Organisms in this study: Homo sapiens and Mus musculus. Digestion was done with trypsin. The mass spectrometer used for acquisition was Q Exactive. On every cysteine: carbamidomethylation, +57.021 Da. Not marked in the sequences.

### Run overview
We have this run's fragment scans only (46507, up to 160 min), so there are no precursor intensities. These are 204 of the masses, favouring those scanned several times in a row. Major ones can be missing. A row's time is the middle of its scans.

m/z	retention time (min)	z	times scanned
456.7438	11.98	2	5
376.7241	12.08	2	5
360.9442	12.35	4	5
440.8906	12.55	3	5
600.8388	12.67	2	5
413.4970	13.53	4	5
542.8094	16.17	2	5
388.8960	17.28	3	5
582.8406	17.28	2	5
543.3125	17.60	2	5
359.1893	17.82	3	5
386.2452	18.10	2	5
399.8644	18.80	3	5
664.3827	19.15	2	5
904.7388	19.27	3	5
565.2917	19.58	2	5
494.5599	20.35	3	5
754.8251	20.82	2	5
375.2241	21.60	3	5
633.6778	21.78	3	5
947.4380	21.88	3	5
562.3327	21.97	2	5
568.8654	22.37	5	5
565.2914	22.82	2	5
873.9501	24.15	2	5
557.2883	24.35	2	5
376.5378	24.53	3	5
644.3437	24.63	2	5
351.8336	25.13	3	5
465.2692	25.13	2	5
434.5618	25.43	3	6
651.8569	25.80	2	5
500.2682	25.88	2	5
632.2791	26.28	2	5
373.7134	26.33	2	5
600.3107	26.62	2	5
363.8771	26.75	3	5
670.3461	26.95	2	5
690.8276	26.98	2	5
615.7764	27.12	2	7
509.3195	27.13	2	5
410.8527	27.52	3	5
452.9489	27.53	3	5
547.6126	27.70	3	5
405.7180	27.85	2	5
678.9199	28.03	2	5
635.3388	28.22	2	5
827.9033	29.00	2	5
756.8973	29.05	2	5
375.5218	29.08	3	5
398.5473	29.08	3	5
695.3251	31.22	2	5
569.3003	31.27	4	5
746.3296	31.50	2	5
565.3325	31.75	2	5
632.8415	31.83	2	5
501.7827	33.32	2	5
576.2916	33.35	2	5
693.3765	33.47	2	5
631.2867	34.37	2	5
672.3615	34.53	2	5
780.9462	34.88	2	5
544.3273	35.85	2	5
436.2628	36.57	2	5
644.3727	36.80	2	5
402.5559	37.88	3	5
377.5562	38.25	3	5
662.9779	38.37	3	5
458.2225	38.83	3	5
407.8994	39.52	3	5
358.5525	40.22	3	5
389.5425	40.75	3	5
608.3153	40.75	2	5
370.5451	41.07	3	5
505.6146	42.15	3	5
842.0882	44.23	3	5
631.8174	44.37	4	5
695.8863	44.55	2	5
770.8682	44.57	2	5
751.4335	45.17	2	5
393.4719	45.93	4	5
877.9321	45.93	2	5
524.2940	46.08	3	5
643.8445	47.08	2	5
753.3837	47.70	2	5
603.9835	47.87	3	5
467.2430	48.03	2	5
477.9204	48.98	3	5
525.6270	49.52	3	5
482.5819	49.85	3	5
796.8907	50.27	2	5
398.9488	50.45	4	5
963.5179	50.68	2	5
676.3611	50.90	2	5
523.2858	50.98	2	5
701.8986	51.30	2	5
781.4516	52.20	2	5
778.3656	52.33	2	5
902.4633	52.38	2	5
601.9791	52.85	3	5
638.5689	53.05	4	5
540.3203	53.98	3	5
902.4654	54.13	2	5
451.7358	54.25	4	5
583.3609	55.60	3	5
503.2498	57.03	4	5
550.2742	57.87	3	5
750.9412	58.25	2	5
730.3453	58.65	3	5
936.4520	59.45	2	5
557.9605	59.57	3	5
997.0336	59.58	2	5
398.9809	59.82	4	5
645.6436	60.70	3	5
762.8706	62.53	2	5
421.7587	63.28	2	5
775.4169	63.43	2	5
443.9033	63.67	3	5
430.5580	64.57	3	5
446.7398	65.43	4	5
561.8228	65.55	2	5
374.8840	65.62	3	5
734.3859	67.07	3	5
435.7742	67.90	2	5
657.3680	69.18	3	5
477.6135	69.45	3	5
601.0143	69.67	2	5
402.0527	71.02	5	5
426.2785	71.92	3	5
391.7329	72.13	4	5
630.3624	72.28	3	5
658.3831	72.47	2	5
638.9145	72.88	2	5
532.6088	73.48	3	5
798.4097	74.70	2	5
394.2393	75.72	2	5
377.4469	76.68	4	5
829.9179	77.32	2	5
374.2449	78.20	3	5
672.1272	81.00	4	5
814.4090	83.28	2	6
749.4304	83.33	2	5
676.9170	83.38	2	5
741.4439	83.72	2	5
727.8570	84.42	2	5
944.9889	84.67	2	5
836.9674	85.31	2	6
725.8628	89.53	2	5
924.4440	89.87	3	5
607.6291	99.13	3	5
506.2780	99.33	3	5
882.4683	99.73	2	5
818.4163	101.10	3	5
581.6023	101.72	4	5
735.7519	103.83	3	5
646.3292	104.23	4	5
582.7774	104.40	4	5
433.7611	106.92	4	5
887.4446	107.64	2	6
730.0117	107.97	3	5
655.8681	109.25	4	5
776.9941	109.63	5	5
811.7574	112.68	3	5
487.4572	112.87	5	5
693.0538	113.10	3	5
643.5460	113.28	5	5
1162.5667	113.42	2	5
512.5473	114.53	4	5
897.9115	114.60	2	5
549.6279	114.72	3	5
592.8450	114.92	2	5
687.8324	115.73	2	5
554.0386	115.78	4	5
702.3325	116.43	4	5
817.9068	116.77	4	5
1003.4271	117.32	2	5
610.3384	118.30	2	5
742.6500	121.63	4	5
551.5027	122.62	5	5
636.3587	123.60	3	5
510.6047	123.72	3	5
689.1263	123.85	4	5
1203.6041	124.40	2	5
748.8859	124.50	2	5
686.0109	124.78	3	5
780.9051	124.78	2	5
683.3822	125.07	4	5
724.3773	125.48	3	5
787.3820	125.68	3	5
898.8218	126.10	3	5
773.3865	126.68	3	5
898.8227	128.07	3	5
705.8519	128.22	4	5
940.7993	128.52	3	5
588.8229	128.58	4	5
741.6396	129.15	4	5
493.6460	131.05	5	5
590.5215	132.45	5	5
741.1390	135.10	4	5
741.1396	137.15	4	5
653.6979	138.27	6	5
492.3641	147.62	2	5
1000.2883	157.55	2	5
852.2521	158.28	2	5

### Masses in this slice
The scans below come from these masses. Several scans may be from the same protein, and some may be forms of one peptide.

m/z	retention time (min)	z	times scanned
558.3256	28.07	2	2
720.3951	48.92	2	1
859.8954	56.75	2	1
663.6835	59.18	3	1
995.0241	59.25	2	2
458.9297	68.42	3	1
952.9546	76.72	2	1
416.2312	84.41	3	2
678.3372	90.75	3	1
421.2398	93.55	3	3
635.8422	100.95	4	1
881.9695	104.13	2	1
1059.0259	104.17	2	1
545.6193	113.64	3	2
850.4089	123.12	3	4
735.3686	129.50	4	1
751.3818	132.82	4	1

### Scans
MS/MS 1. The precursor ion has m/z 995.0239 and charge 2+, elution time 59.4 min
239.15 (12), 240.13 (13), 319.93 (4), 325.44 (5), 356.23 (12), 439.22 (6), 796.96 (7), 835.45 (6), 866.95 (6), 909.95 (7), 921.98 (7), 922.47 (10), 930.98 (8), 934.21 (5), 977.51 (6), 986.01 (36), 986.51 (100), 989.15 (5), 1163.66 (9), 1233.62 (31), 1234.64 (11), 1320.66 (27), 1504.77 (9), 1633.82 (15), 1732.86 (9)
Peptide: QKVEALSPGDRQQIYEK (confidence 99%)
Fragment matches:
439.22: y3+
1233.62: y10+
1320.66: y11+
1504.77: y13+
1633.82: y14+
1732.86: y15+
866.95: y15++
930.98: y16++
356.23: b3+
921.98: b16++
922.47: y16-NH3++
239.15: b2-H2O+
240.13: b2-NH3+
835.45: b8-H2O+
986.01: precursor-H2O++
986.51: precursor-NH3++

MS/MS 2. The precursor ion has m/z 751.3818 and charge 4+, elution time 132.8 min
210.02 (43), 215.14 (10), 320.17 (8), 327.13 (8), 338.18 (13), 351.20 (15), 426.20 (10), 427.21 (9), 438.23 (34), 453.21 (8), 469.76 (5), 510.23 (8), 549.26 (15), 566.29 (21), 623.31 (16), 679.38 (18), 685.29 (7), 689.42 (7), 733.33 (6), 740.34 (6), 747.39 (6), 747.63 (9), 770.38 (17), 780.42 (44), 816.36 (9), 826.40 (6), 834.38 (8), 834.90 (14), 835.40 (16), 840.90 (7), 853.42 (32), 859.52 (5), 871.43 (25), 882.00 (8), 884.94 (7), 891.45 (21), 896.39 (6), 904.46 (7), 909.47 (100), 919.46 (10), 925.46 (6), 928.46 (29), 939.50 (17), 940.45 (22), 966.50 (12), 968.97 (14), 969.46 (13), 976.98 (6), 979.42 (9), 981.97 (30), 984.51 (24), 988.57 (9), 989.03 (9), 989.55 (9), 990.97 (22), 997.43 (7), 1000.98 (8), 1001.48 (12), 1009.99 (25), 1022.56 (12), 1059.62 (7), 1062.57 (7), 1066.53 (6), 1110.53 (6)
Peptide: LSHN[Deamidated]GIFTLYSYRDPNTIETLQSFGK (confidence 98%)
Fragment matches:
351.20: y3+
438.23: y4+
566.29: y5+
679.38: y6+
780.42: y7+
909.47: y8+
1022.56: y9+
884.94: y15++
928.46: y16++
1009.99: y17++
1066.53: y18++
338.18: b3+
453.21: b4+
510.23: b5+
623.31: b6+
770.38: b7+
871.43: b8+
984.51: b9+
834.90: b14++
940.45: b16++
990.97: b17++
549.26: y5-NH3+
891.45: y8-H2O+
919.46: y16-H2O++
1000.98: y17-H2O++
1001.48: y17-NH3++
320.17: b3-H2O+
853.42: b8-H2O+
427.21: b8-H2O++
966.50: b9-H2O+
981.97: b17-H2O++
215.14: int(TL)
327.13: int(DPN)
835.40: b14++ iso1

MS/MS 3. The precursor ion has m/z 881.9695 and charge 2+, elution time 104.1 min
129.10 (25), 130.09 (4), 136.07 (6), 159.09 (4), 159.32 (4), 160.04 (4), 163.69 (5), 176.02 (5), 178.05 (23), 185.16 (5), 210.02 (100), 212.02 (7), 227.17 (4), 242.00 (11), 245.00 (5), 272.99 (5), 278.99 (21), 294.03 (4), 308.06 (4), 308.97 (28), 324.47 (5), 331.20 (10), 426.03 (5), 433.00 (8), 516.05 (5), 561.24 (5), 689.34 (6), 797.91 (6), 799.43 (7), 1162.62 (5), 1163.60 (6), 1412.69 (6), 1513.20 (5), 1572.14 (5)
Peptide: KLVMEPTFKPWQMK (confidence 60%) or something unlisted (confidence 40%)
Fragment matches:
689.34: y5+
1162.62: y9+
799.43: b7+
129.10: y1-H2O+
130.09: y1-NH3+
159.09: imm. W

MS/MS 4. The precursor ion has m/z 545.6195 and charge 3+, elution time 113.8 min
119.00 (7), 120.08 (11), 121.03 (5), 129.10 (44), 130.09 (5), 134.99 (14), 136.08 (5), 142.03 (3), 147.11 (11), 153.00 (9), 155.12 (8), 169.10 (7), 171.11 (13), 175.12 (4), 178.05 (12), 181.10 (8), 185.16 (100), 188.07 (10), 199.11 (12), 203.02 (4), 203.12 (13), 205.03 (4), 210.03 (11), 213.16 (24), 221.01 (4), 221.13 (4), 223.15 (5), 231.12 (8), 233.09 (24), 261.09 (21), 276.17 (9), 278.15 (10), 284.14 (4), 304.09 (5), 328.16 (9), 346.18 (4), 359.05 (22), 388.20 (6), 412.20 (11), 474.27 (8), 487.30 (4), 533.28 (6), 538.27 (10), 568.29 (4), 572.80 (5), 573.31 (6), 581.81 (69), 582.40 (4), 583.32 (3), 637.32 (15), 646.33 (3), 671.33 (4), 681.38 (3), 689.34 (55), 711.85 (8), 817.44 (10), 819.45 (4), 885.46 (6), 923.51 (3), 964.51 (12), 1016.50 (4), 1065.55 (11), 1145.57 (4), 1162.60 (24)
Peptide: LVMEPTFKPWQMK (confidence 99%)
Fragment matches:
147.11: y1+
278.15: y2+
689.34: y5+
817.44: y6+
964.51: y7+
1065.55: y8+
533.28: y8++
1162.60: y9+
581.81: y9++
646.33: y10++
711.85: y11++
213.16: b2+
129.10: y1-H2O+
130.09: y1-NH3+
388.20: y3-H2O+
1145.57: y9-NH3+
572.80: y9-H2O++
637.32: y10-H2O++
185.16: a2+
171.11: int(PT-CO)
181.10: int(PT-H2O)
199.11: int(PT)
203.12: int(VM-CO)
231.12: int(VM)
233.09: int(ME-CO)
261.09: int(ME)
276.17: int(FK)
284.14: int(PW)
328.16: int(PTF-H2O)
346.18: int(PTF)
412.20: int(PWQ)
474.27: int(PTFK)
120.08: imm. F
573.31: y9-H2O++ iso1

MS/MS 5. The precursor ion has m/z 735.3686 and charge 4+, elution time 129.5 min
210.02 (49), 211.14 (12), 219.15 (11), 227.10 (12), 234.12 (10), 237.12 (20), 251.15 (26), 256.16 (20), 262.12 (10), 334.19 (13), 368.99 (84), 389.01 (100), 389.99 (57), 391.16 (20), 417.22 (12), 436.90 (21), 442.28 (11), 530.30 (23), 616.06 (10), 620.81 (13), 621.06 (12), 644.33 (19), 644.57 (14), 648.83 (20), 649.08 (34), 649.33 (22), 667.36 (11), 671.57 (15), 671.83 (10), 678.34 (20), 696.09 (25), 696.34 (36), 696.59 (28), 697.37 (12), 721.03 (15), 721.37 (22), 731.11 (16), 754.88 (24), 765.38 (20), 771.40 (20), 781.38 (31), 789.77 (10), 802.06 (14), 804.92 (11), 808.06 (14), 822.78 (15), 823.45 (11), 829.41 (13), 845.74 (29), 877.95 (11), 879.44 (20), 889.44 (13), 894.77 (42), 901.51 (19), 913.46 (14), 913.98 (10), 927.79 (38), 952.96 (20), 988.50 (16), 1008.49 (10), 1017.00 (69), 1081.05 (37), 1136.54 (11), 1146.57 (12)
Peptide: GVVFNEMKGAFTDNERIFSQHLQNR picked at isotope +1 (confidence 95%)
Fragment matches:
417.22: y3+
530.30: y4+
667.36: y5+
334.19: y5++
771.40: y12++
879.44: y14++
952.96: y15++
988.50: y16++
1017.00: y17++
678.34: y17+++
1081.05: y18++
721.03: y18+++
1146.57: y19++
845.74: y21+++
894.77: y22+++
927.79: y23+++
696.09: y23++++
256.16: b3+
1008.49: y17-NH3++
391.16: int(FNE)
696.34: y23++++ iso1
696.59: y23++++ iso2
721.37: y18+++ iso1

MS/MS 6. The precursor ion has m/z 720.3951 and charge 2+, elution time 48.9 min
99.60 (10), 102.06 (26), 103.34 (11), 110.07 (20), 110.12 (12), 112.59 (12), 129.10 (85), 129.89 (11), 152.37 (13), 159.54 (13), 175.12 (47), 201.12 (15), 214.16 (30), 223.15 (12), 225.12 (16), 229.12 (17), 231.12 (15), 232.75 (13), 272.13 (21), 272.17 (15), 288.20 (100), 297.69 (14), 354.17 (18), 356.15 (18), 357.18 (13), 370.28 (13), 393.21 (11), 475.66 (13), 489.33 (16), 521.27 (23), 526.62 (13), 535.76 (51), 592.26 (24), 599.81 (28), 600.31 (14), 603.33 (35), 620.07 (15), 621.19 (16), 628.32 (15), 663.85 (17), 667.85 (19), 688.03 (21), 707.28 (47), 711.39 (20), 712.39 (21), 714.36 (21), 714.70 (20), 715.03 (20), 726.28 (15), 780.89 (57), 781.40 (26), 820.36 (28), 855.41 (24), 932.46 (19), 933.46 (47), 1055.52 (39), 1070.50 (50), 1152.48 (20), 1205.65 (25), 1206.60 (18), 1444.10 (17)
Peptide: IKKHLLN[Deamidated]GDNMR (confidence 98%)
Fragment matches:
175.12: y1+
592.26: y5+
707.28: y6+
820.36: y7+
933.46: y8+
1070.50: y9+
535.76: y9++
599.81: y10++
663.85: y11++
370.28: b3+
489.33: b4-H2O+
711.39: precursor-H2O++
110.07: imm. H

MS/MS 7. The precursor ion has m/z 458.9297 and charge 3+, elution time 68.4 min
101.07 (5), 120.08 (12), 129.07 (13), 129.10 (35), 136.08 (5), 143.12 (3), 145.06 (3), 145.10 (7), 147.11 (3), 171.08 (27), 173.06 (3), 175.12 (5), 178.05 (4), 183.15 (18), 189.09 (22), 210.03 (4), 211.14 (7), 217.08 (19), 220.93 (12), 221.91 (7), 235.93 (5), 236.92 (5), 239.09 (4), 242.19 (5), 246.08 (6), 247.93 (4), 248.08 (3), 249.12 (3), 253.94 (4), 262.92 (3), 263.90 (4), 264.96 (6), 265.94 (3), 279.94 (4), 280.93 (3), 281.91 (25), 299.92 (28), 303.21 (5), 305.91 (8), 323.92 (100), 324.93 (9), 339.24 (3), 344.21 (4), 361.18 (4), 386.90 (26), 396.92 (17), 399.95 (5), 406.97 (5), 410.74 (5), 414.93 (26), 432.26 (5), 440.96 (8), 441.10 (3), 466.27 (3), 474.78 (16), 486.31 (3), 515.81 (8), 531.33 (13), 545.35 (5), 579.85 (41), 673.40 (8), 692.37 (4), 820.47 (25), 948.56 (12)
Peptide: TDPLKFQIERK (confidence 99%)
Fragment matches:
147.11: y1+
303.21: y2+
432.26: y3+
673.40: y5+
820.47: y6+
410.74: y6++
948.56: y7+
474.78: y7++
531.33: y8++
579.85: y9++
386.90: y9+++
217.08: b2+
129.10: y1-H2O+
466.27: y7-NH3++
189.09: a2+
339.24: int(PLK)
486.31: int(PLKF)
101.07: imm. Q
120.08: imm. F

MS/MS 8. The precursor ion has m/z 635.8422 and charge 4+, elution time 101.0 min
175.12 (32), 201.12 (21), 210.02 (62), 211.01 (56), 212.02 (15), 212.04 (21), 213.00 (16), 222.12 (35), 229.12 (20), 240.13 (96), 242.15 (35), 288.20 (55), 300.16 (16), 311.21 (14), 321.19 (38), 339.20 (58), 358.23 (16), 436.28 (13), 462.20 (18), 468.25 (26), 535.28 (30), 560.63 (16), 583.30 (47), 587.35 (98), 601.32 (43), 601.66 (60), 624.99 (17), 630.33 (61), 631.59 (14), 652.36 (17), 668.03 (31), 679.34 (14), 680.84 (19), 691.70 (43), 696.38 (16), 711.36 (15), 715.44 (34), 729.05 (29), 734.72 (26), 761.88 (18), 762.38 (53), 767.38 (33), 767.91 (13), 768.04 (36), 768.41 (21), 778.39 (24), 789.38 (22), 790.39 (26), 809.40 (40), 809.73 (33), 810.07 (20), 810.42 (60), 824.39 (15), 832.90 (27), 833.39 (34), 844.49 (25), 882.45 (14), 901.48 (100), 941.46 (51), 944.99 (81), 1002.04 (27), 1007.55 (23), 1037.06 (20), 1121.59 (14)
Peptide: [Gln->pyro-Glu]-QKVEALSPGDRQQIYEKGLELR (confidence 99%)
Fragment matches:
175.12: y1+
288.20: y2+
587.35: y5+
715.44: y6+
358.23: y6++
844.49: y7+
1007.55: y8+
901.48: y15++
601.32: y15+++
944.99: y16++
630.33: y16+++
668.03: y17+++
1037.06: y18++
691.70: y18+++
734.72: y19+++
240.13: b2+
339.20: b3+
652.36: b6+
222.12: b2-H2O+
321.19: b3-H2O+
311.21: a3+
631.59: precursor-NH3++++
201.12: int(LS)
229.12: int(VE)
242.15: int(QI)
300.16: int(VEA)
601.66: y15+++ iso1
Looks chimeric with: SDKMNIFGGFR/2 at m/z 636.31, with b4+ 462.20, y5+ 583.30, y6+ 696.38, y7+ 810.42, y8+ 941.46

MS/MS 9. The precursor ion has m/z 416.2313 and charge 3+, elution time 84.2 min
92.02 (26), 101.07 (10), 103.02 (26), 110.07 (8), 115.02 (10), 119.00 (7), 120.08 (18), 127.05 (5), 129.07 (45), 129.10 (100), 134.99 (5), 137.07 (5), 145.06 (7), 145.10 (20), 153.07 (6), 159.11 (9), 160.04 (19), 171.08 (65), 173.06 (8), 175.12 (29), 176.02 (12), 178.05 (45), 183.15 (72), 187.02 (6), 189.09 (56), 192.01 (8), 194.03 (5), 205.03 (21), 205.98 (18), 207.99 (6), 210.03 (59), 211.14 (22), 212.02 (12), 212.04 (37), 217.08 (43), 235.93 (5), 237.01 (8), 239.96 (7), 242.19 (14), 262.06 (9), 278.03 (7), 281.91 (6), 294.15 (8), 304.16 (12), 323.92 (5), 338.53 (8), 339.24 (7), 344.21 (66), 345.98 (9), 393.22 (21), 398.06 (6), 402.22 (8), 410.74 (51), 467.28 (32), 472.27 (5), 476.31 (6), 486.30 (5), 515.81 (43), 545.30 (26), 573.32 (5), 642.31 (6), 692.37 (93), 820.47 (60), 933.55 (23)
Relative to scan 7, this peptide measures about 128.10 Da lighter. Recurring here: that scan's b2+. Moved by the same mass: that scan's y2+ to 175.12 (y1+ here), y3+ to 304.16 (y2+ here), y5+ to 545.30 (y4+ here), y6+ to 692.37 (y5+ here), y7+ to 820.47 (y6+ here).
Peptide: TDPLKFQIER (confidence 99%)
Fragment matches:
175.12: y1+
304.16: y2+
545.30: y4+
692.37: y5+
820.47: y6+
410.74: y6++
933.55: y7+
467.28: y7++
515.81: y8++
344.21: y8+++
573.32: y9++
217.08: b2+
402.22: y6-NH3++
189.09: a2+
339.24: int(PLK)
486.30: int(PLKF)
101.07: imm. Q
120.08: imm. F

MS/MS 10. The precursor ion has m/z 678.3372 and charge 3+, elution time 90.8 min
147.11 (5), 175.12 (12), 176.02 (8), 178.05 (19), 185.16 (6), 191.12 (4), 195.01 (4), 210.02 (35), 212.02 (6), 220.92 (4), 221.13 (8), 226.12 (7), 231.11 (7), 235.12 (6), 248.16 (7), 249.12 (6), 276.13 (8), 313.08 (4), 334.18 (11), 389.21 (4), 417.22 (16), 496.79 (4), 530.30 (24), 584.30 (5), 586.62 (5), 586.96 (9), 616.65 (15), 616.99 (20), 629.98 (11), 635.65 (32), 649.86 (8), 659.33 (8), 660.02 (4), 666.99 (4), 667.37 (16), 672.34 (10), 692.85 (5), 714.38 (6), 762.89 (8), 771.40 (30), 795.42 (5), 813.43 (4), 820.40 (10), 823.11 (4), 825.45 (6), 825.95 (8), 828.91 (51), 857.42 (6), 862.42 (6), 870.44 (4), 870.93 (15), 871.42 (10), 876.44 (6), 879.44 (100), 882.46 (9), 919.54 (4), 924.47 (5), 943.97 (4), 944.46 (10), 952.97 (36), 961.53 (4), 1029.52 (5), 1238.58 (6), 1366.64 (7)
Peptide: GAFTDNERIFSQHLQNR (confidence 99%)
Fragment matches:
175.12: y1+
417.22: y3+
530.30: y4+
667.37: y5+
334.18: y5++
795.42: y6+
882.46: y7+
1029.52: y8+
649.86: y10++
714.38: y11++
771.40: y12++
828.91: y13++
879.44: y14++
952.97: y15++
635.65: y15+++
659.33: y16+++
276.13: b3+
1238.58: b11+
1366.64: b12+
762.89: y12-NH3++
820.40: y13-NH3++
870.44: y14-H2O++
870.93: y14-NH3++
943.97: y15-H2O++
944.46: y15-NH3++
672.34: precursor-H2O+++
221.13: int(FT-CO)
231.11: int(FT-H2O)
249.12: int(FT)

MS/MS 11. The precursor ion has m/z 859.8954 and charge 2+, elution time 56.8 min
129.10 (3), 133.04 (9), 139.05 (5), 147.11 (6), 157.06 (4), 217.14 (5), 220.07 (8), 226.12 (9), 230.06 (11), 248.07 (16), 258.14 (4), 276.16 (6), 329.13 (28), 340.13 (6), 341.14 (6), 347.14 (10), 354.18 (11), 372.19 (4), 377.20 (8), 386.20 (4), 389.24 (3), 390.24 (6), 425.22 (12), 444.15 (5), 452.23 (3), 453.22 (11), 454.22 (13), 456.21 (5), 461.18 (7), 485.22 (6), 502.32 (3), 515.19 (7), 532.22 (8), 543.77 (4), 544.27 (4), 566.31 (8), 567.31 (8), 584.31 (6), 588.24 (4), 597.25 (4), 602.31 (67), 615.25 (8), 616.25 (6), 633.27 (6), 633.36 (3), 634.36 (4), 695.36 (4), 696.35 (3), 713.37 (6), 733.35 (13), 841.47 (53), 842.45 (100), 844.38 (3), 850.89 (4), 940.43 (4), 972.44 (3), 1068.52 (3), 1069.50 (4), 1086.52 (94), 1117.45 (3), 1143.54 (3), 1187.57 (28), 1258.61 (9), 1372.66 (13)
Peptide: CSVNATPQQMPQTEK (confidence 99%)
Fragment matches:
147.11: y1+
276.16: y2+
377.20: y3+
602.31: y5+
733.35: y6+
1086.52: y9+
543.77: y9++
1187.57: y10+
1258.61: y11+
1372.66: y12+
248.07: b2+
347.14: b3+
461.18: b4+
532.22: b5+
633.27: b6+
129.10: y1-H2O+
258.14: y2-H2O+
844.38: y7-NH3+
972.44: y8-NH3+
1068.52: y9-H2O+
1069.50: y9-NH3+
230.06: b2-H2O+
329.13: b3-H2O+
444.15: b4-NH3+
515.19: b5-NH3+
615.25: b6-H2O+
133.04: a1+
220.07: a2+
850.89: precursor-H2O++
226.12: int(PQ)
354.18: int(PQQ)
372.19: int(SVNA)
386.20: int(VNAT)
456.21: int(PQTE)
485.22: int(PQQM)
544.27: y9++ iso1

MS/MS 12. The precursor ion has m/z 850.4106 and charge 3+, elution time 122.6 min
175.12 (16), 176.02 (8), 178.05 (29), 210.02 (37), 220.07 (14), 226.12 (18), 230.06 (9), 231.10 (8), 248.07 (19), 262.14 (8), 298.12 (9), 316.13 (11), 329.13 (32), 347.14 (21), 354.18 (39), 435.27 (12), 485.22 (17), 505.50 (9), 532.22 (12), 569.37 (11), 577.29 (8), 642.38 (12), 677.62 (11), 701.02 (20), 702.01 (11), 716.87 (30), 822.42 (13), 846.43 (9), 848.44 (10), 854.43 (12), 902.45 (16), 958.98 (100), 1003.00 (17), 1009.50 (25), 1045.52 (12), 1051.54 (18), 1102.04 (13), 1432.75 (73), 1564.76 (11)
Against scan 11, this peptide measures about 830.43 Da heavier. Shared peaks include that scan's b2+, b3+ and b5+. Shifted by that mass, divided by the ion's charge: that scan's y5+ to 1432.75 (y12+ here), y9++ to 958.98 (y16++ here).
Peptide: CSVNATPQQMPQTEKAVEDFLR (confidence 90%)
Fragment matches:
175.12: y1+
435.27: y3+
1432.75: y12+
716.87: y12++
958.98: y16++
1009.50: y17++
1102.04: y19++
248.07: b2+
347.14: b3+
532.22: b5+
230.06: b2-H2O+
329.13: b3-H2O+
220.07: a2+
226.12: int(PQ)
231.10: int(TE)
354.18: int(PQQ)
485.22: int(PQQM)

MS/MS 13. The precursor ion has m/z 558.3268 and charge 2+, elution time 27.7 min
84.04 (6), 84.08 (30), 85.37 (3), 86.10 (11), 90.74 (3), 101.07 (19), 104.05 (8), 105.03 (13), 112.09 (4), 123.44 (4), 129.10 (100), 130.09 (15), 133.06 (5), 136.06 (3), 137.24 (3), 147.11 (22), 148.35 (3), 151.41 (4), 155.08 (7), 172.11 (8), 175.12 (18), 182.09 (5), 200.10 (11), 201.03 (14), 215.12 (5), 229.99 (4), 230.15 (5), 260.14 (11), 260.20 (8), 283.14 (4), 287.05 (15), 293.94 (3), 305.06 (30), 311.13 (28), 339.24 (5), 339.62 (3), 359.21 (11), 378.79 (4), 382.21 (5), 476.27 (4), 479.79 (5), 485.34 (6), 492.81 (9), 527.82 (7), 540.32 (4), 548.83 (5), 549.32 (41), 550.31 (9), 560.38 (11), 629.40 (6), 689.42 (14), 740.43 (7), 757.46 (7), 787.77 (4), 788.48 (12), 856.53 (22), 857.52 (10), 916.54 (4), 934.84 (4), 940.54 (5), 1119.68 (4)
Peptide: QAQVEATKLK (confidence 99%)
Fragment matches:
147.11: y1+
260.20: y2+
560.38: y5+
689.42: y6+
788.48: y7+
916.54: y8+
200.10: b2+
129.10: y1-H2O+
130.09: y1-NH3+
182.09: b2-H2O+
311.13: b3-NH3+
476.27: b9-H2O++
101.07: a1+
172.11: a2+
549.32: precursor-H2O++
84.04: imm. E-H2O
84.08: imm. K-NH3
86.10: imm. L/I

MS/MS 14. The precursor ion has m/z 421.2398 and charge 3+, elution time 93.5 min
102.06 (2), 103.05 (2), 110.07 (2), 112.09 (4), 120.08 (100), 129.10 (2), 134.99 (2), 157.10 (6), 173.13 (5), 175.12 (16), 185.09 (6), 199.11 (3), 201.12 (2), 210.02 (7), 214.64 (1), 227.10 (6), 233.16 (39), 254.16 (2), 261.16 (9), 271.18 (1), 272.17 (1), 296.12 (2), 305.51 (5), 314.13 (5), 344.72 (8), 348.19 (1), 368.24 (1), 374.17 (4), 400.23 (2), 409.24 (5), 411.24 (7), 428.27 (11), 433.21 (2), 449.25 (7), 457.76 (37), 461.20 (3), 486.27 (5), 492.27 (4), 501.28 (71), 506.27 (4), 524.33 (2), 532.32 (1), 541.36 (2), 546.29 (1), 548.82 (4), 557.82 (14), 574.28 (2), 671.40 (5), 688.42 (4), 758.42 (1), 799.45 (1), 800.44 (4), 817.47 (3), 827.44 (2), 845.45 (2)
Peptide: FLSPEFIPRR (confidence 99%)
Fragment matches:
175.12: y1+
428.27: y3+
214.64: y3++
541.36: y4+
271.18: y4++
688.42: y5+
344.72: y5++
817.47: y6+
409.24: y6++
457.76: y7++
305.51: y7+++
501.28: y8++
557.82: y9++
261.16: b2+
348.19: b3+
574.28: b5+
411.24: y3-NH3+
524.33: y4-NH3+
671.40: y5-NH3+
799.45: y6-H2O+
800.44: y6-NH3+
400.23: y6-H2O++
449.25: y7-NH3++
492.27: y8-H2O++
548.82: y9-H2O++
233.16: a2+
546.29: a5+
157.10: int(SP-CO)
173.13: int(LS-CO)
185.09: int(SP)
199.11: int(PE-CO)
201.12: int(LS)
227.10: int(PE)
254.16: int(PR)
296.12: int(SPE-H2O)
314.13: int(SPE)
374.17: int(PEF)
461.20: int(SPEF)
102.06: imm. E
112.09: imm. R-NH3
120.08: imm. F

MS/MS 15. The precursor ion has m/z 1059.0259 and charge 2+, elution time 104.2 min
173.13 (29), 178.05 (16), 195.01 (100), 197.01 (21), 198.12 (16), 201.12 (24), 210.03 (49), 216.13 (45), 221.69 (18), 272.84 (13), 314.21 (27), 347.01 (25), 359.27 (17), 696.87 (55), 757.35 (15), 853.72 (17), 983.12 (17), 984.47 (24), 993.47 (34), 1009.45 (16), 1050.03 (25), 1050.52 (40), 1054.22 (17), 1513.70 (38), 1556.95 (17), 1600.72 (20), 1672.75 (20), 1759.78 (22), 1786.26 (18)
Peptide: SLLEGQEDHYNNLSASKVL (confidence 90%)
Fragment matches:
359.27: y3+
201.12: b2+
314.21: b3+
1009.45: b9+
1513.70: b13+
757.35: b13++
1600.72: b14+
993.47: b18++
984.47: b18-H2O++
173.13: a2+
1050.03: precursor-H2O++
1050.52: precursor-NH3++

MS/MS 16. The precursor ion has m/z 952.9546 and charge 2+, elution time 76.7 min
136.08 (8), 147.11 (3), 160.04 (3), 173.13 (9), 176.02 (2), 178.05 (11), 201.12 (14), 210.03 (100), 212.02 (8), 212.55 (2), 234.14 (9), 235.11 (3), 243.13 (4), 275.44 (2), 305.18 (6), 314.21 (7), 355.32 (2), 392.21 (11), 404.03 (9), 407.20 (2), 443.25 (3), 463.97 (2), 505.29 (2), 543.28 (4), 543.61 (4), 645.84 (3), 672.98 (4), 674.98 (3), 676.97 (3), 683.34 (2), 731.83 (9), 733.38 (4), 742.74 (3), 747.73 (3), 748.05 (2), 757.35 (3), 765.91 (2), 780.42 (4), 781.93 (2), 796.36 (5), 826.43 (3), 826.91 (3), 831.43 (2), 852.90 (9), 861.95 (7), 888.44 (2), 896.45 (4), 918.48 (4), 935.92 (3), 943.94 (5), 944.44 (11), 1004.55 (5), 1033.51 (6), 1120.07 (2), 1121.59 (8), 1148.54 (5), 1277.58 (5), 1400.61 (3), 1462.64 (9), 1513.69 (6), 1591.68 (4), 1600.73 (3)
Compared with scan 15, the neutral mass is about 212.14 Da lighter. Recurring here: that scan's b2+, b3+, b13+, b13++ and b14+.
Peptide: SLLEGQEDHYNNLSASK (confidence 99%)
Fragment matches:
147.11: y1+
234.14: y2+
305.18: y3+
392.21: y4+
505.29: y5+
733.38: y7+
896.45: y8+
1033.51: y9+
1148.54: y10+
1277.58: y11+
1462.64: y13+
731.83: y13++
1591.68: y14+
796.36: y14++
852.90: y15++
201.12: b2+
314.21: b3+
443.25: b4+
1400.61: b12+
1513.69: b13+
757.35: b13++
1600.73: b14+
173.13: a2+
943.94: precursor-H2O++
944.44: precursor-NH3++
243.13: int(LE)
136.08: imm. Y

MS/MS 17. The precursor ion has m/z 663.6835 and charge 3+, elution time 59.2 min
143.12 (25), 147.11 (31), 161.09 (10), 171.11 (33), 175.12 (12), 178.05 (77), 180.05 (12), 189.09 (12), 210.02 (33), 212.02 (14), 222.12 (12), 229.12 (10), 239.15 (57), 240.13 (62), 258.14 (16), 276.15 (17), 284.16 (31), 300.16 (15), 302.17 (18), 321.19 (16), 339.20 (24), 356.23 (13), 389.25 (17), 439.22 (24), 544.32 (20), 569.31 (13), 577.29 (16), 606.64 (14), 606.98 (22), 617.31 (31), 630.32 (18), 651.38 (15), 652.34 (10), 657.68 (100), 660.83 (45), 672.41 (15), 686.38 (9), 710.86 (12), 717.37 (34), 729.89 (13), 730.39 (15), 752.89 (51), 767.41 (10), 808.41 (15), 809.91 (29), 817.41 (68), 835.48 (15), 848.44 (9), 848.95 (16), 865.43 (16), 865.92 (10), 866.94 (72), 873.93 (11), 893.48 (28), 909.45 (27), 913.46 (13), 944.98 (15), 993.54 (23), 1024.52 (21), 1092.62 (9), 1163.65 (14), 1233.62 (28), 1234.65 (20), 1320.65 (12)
Same neutral mass as scan 1, at another charge and at about the same time. The peaks in common include that scan's b3+, y3+, y10+, y11+ and y15++.
Peptide: QKVEALSPGDRQQIYEK (confidence 99%)
Fragment matches:
147.11: y1+
276.15: y2+
439.22: y3+
1233.62: y10+
617.31: y10++
1320.65: y11+
660.83: y11++
717.37: y12++
752.89: y13++
817.41: y14++
866.94: y15++
356.23: b3+
258.14: y2-H2O+
239.15: b2-H2O+
240.13: b2-NH3+
339.20: b3-NH3+
651.38: b6-H2O+
710.86: b13-NH3++
767.41: b14-NH3++
848.44: b15-H2O++
913.46: b16-NH3++
657.68: precursor-H2O+++
229.12: int(VE)
300.16: int(VEA)
848.95: b15-H2O++ iso1

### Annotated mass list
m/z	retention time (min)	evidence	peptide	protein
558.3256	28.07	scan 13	QAQVEATKLK	PITRM1
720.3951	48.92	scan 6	IKKHLLN[Deamidated]GDNMR	PITRM1
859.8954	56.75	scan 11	CSVNATPQQMPQTEK	PITRM1
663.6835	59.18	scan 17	QKVEALSPGDRQQIYEK	PITRM1
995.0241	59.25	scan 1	QKVEALSPGDRQQIYEK	PITRM1
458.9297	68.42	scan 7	TDPLKFQIERK	MRPL19
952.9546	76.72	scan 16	SLLEGQEDHYNNLSASK	KRT19 (or a close relative)
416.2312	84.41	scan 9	TDPLKFQIER	MRPL19
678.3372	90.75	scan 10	GAFTDNERIFSQHLQNR	PITRM1
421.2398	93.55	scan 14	FLSPEFIPRR	MRPL19
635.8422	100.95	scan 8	[Gln->pyro-Glu]-QKVEALSPGDRQQIYEKGLELR	PITRM1
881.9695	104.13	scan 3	KLVMEPTFKPWQMK (uncertain)	PITRM1, if the peptide is right
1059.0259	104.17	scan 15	SLLEGQEDHYNNLSASKVL	KRT19 (or a close relative)
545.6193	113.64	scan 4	LVMEPTFKPWQMK	PITRM1
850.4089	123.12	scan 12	CSVNATPQQMPQTEKAVEDFLR	PITRM1
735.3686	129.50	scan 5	GVVFNEMKGAFTDNERIFSQHLQNR picked at isotope +1	PITRM1
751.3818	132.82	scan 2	LSHN[Deamidated]GIFTLYSYRDPNTIETLQSFGK	PITRM1

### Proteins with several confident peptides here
- Scans 1, 2, 4, 5, 6, 8, 10, 11, 12, 13 and 17: 10 peptides of Presequence protease, mitochondrial (PITRM1, Q5JRX3). These scans cover residues 200-224, 514-545, 768-801, 842-854 and 912-937 of its 1037 residues. Scan 3 may belong here too.
- Scans 7, 9 and 14: 3 peptides of Large ribosomal subunit protein bL19m (MRPL19, P49406). These scans cover residues 75-84 and 87-97 of its 292 residues.
- Scans 15 and 16: 2 peptides of Keratin, type I cytoskeletal 19 (KRT19, P08727). These scans cover residues 382-400 of its 400 residues.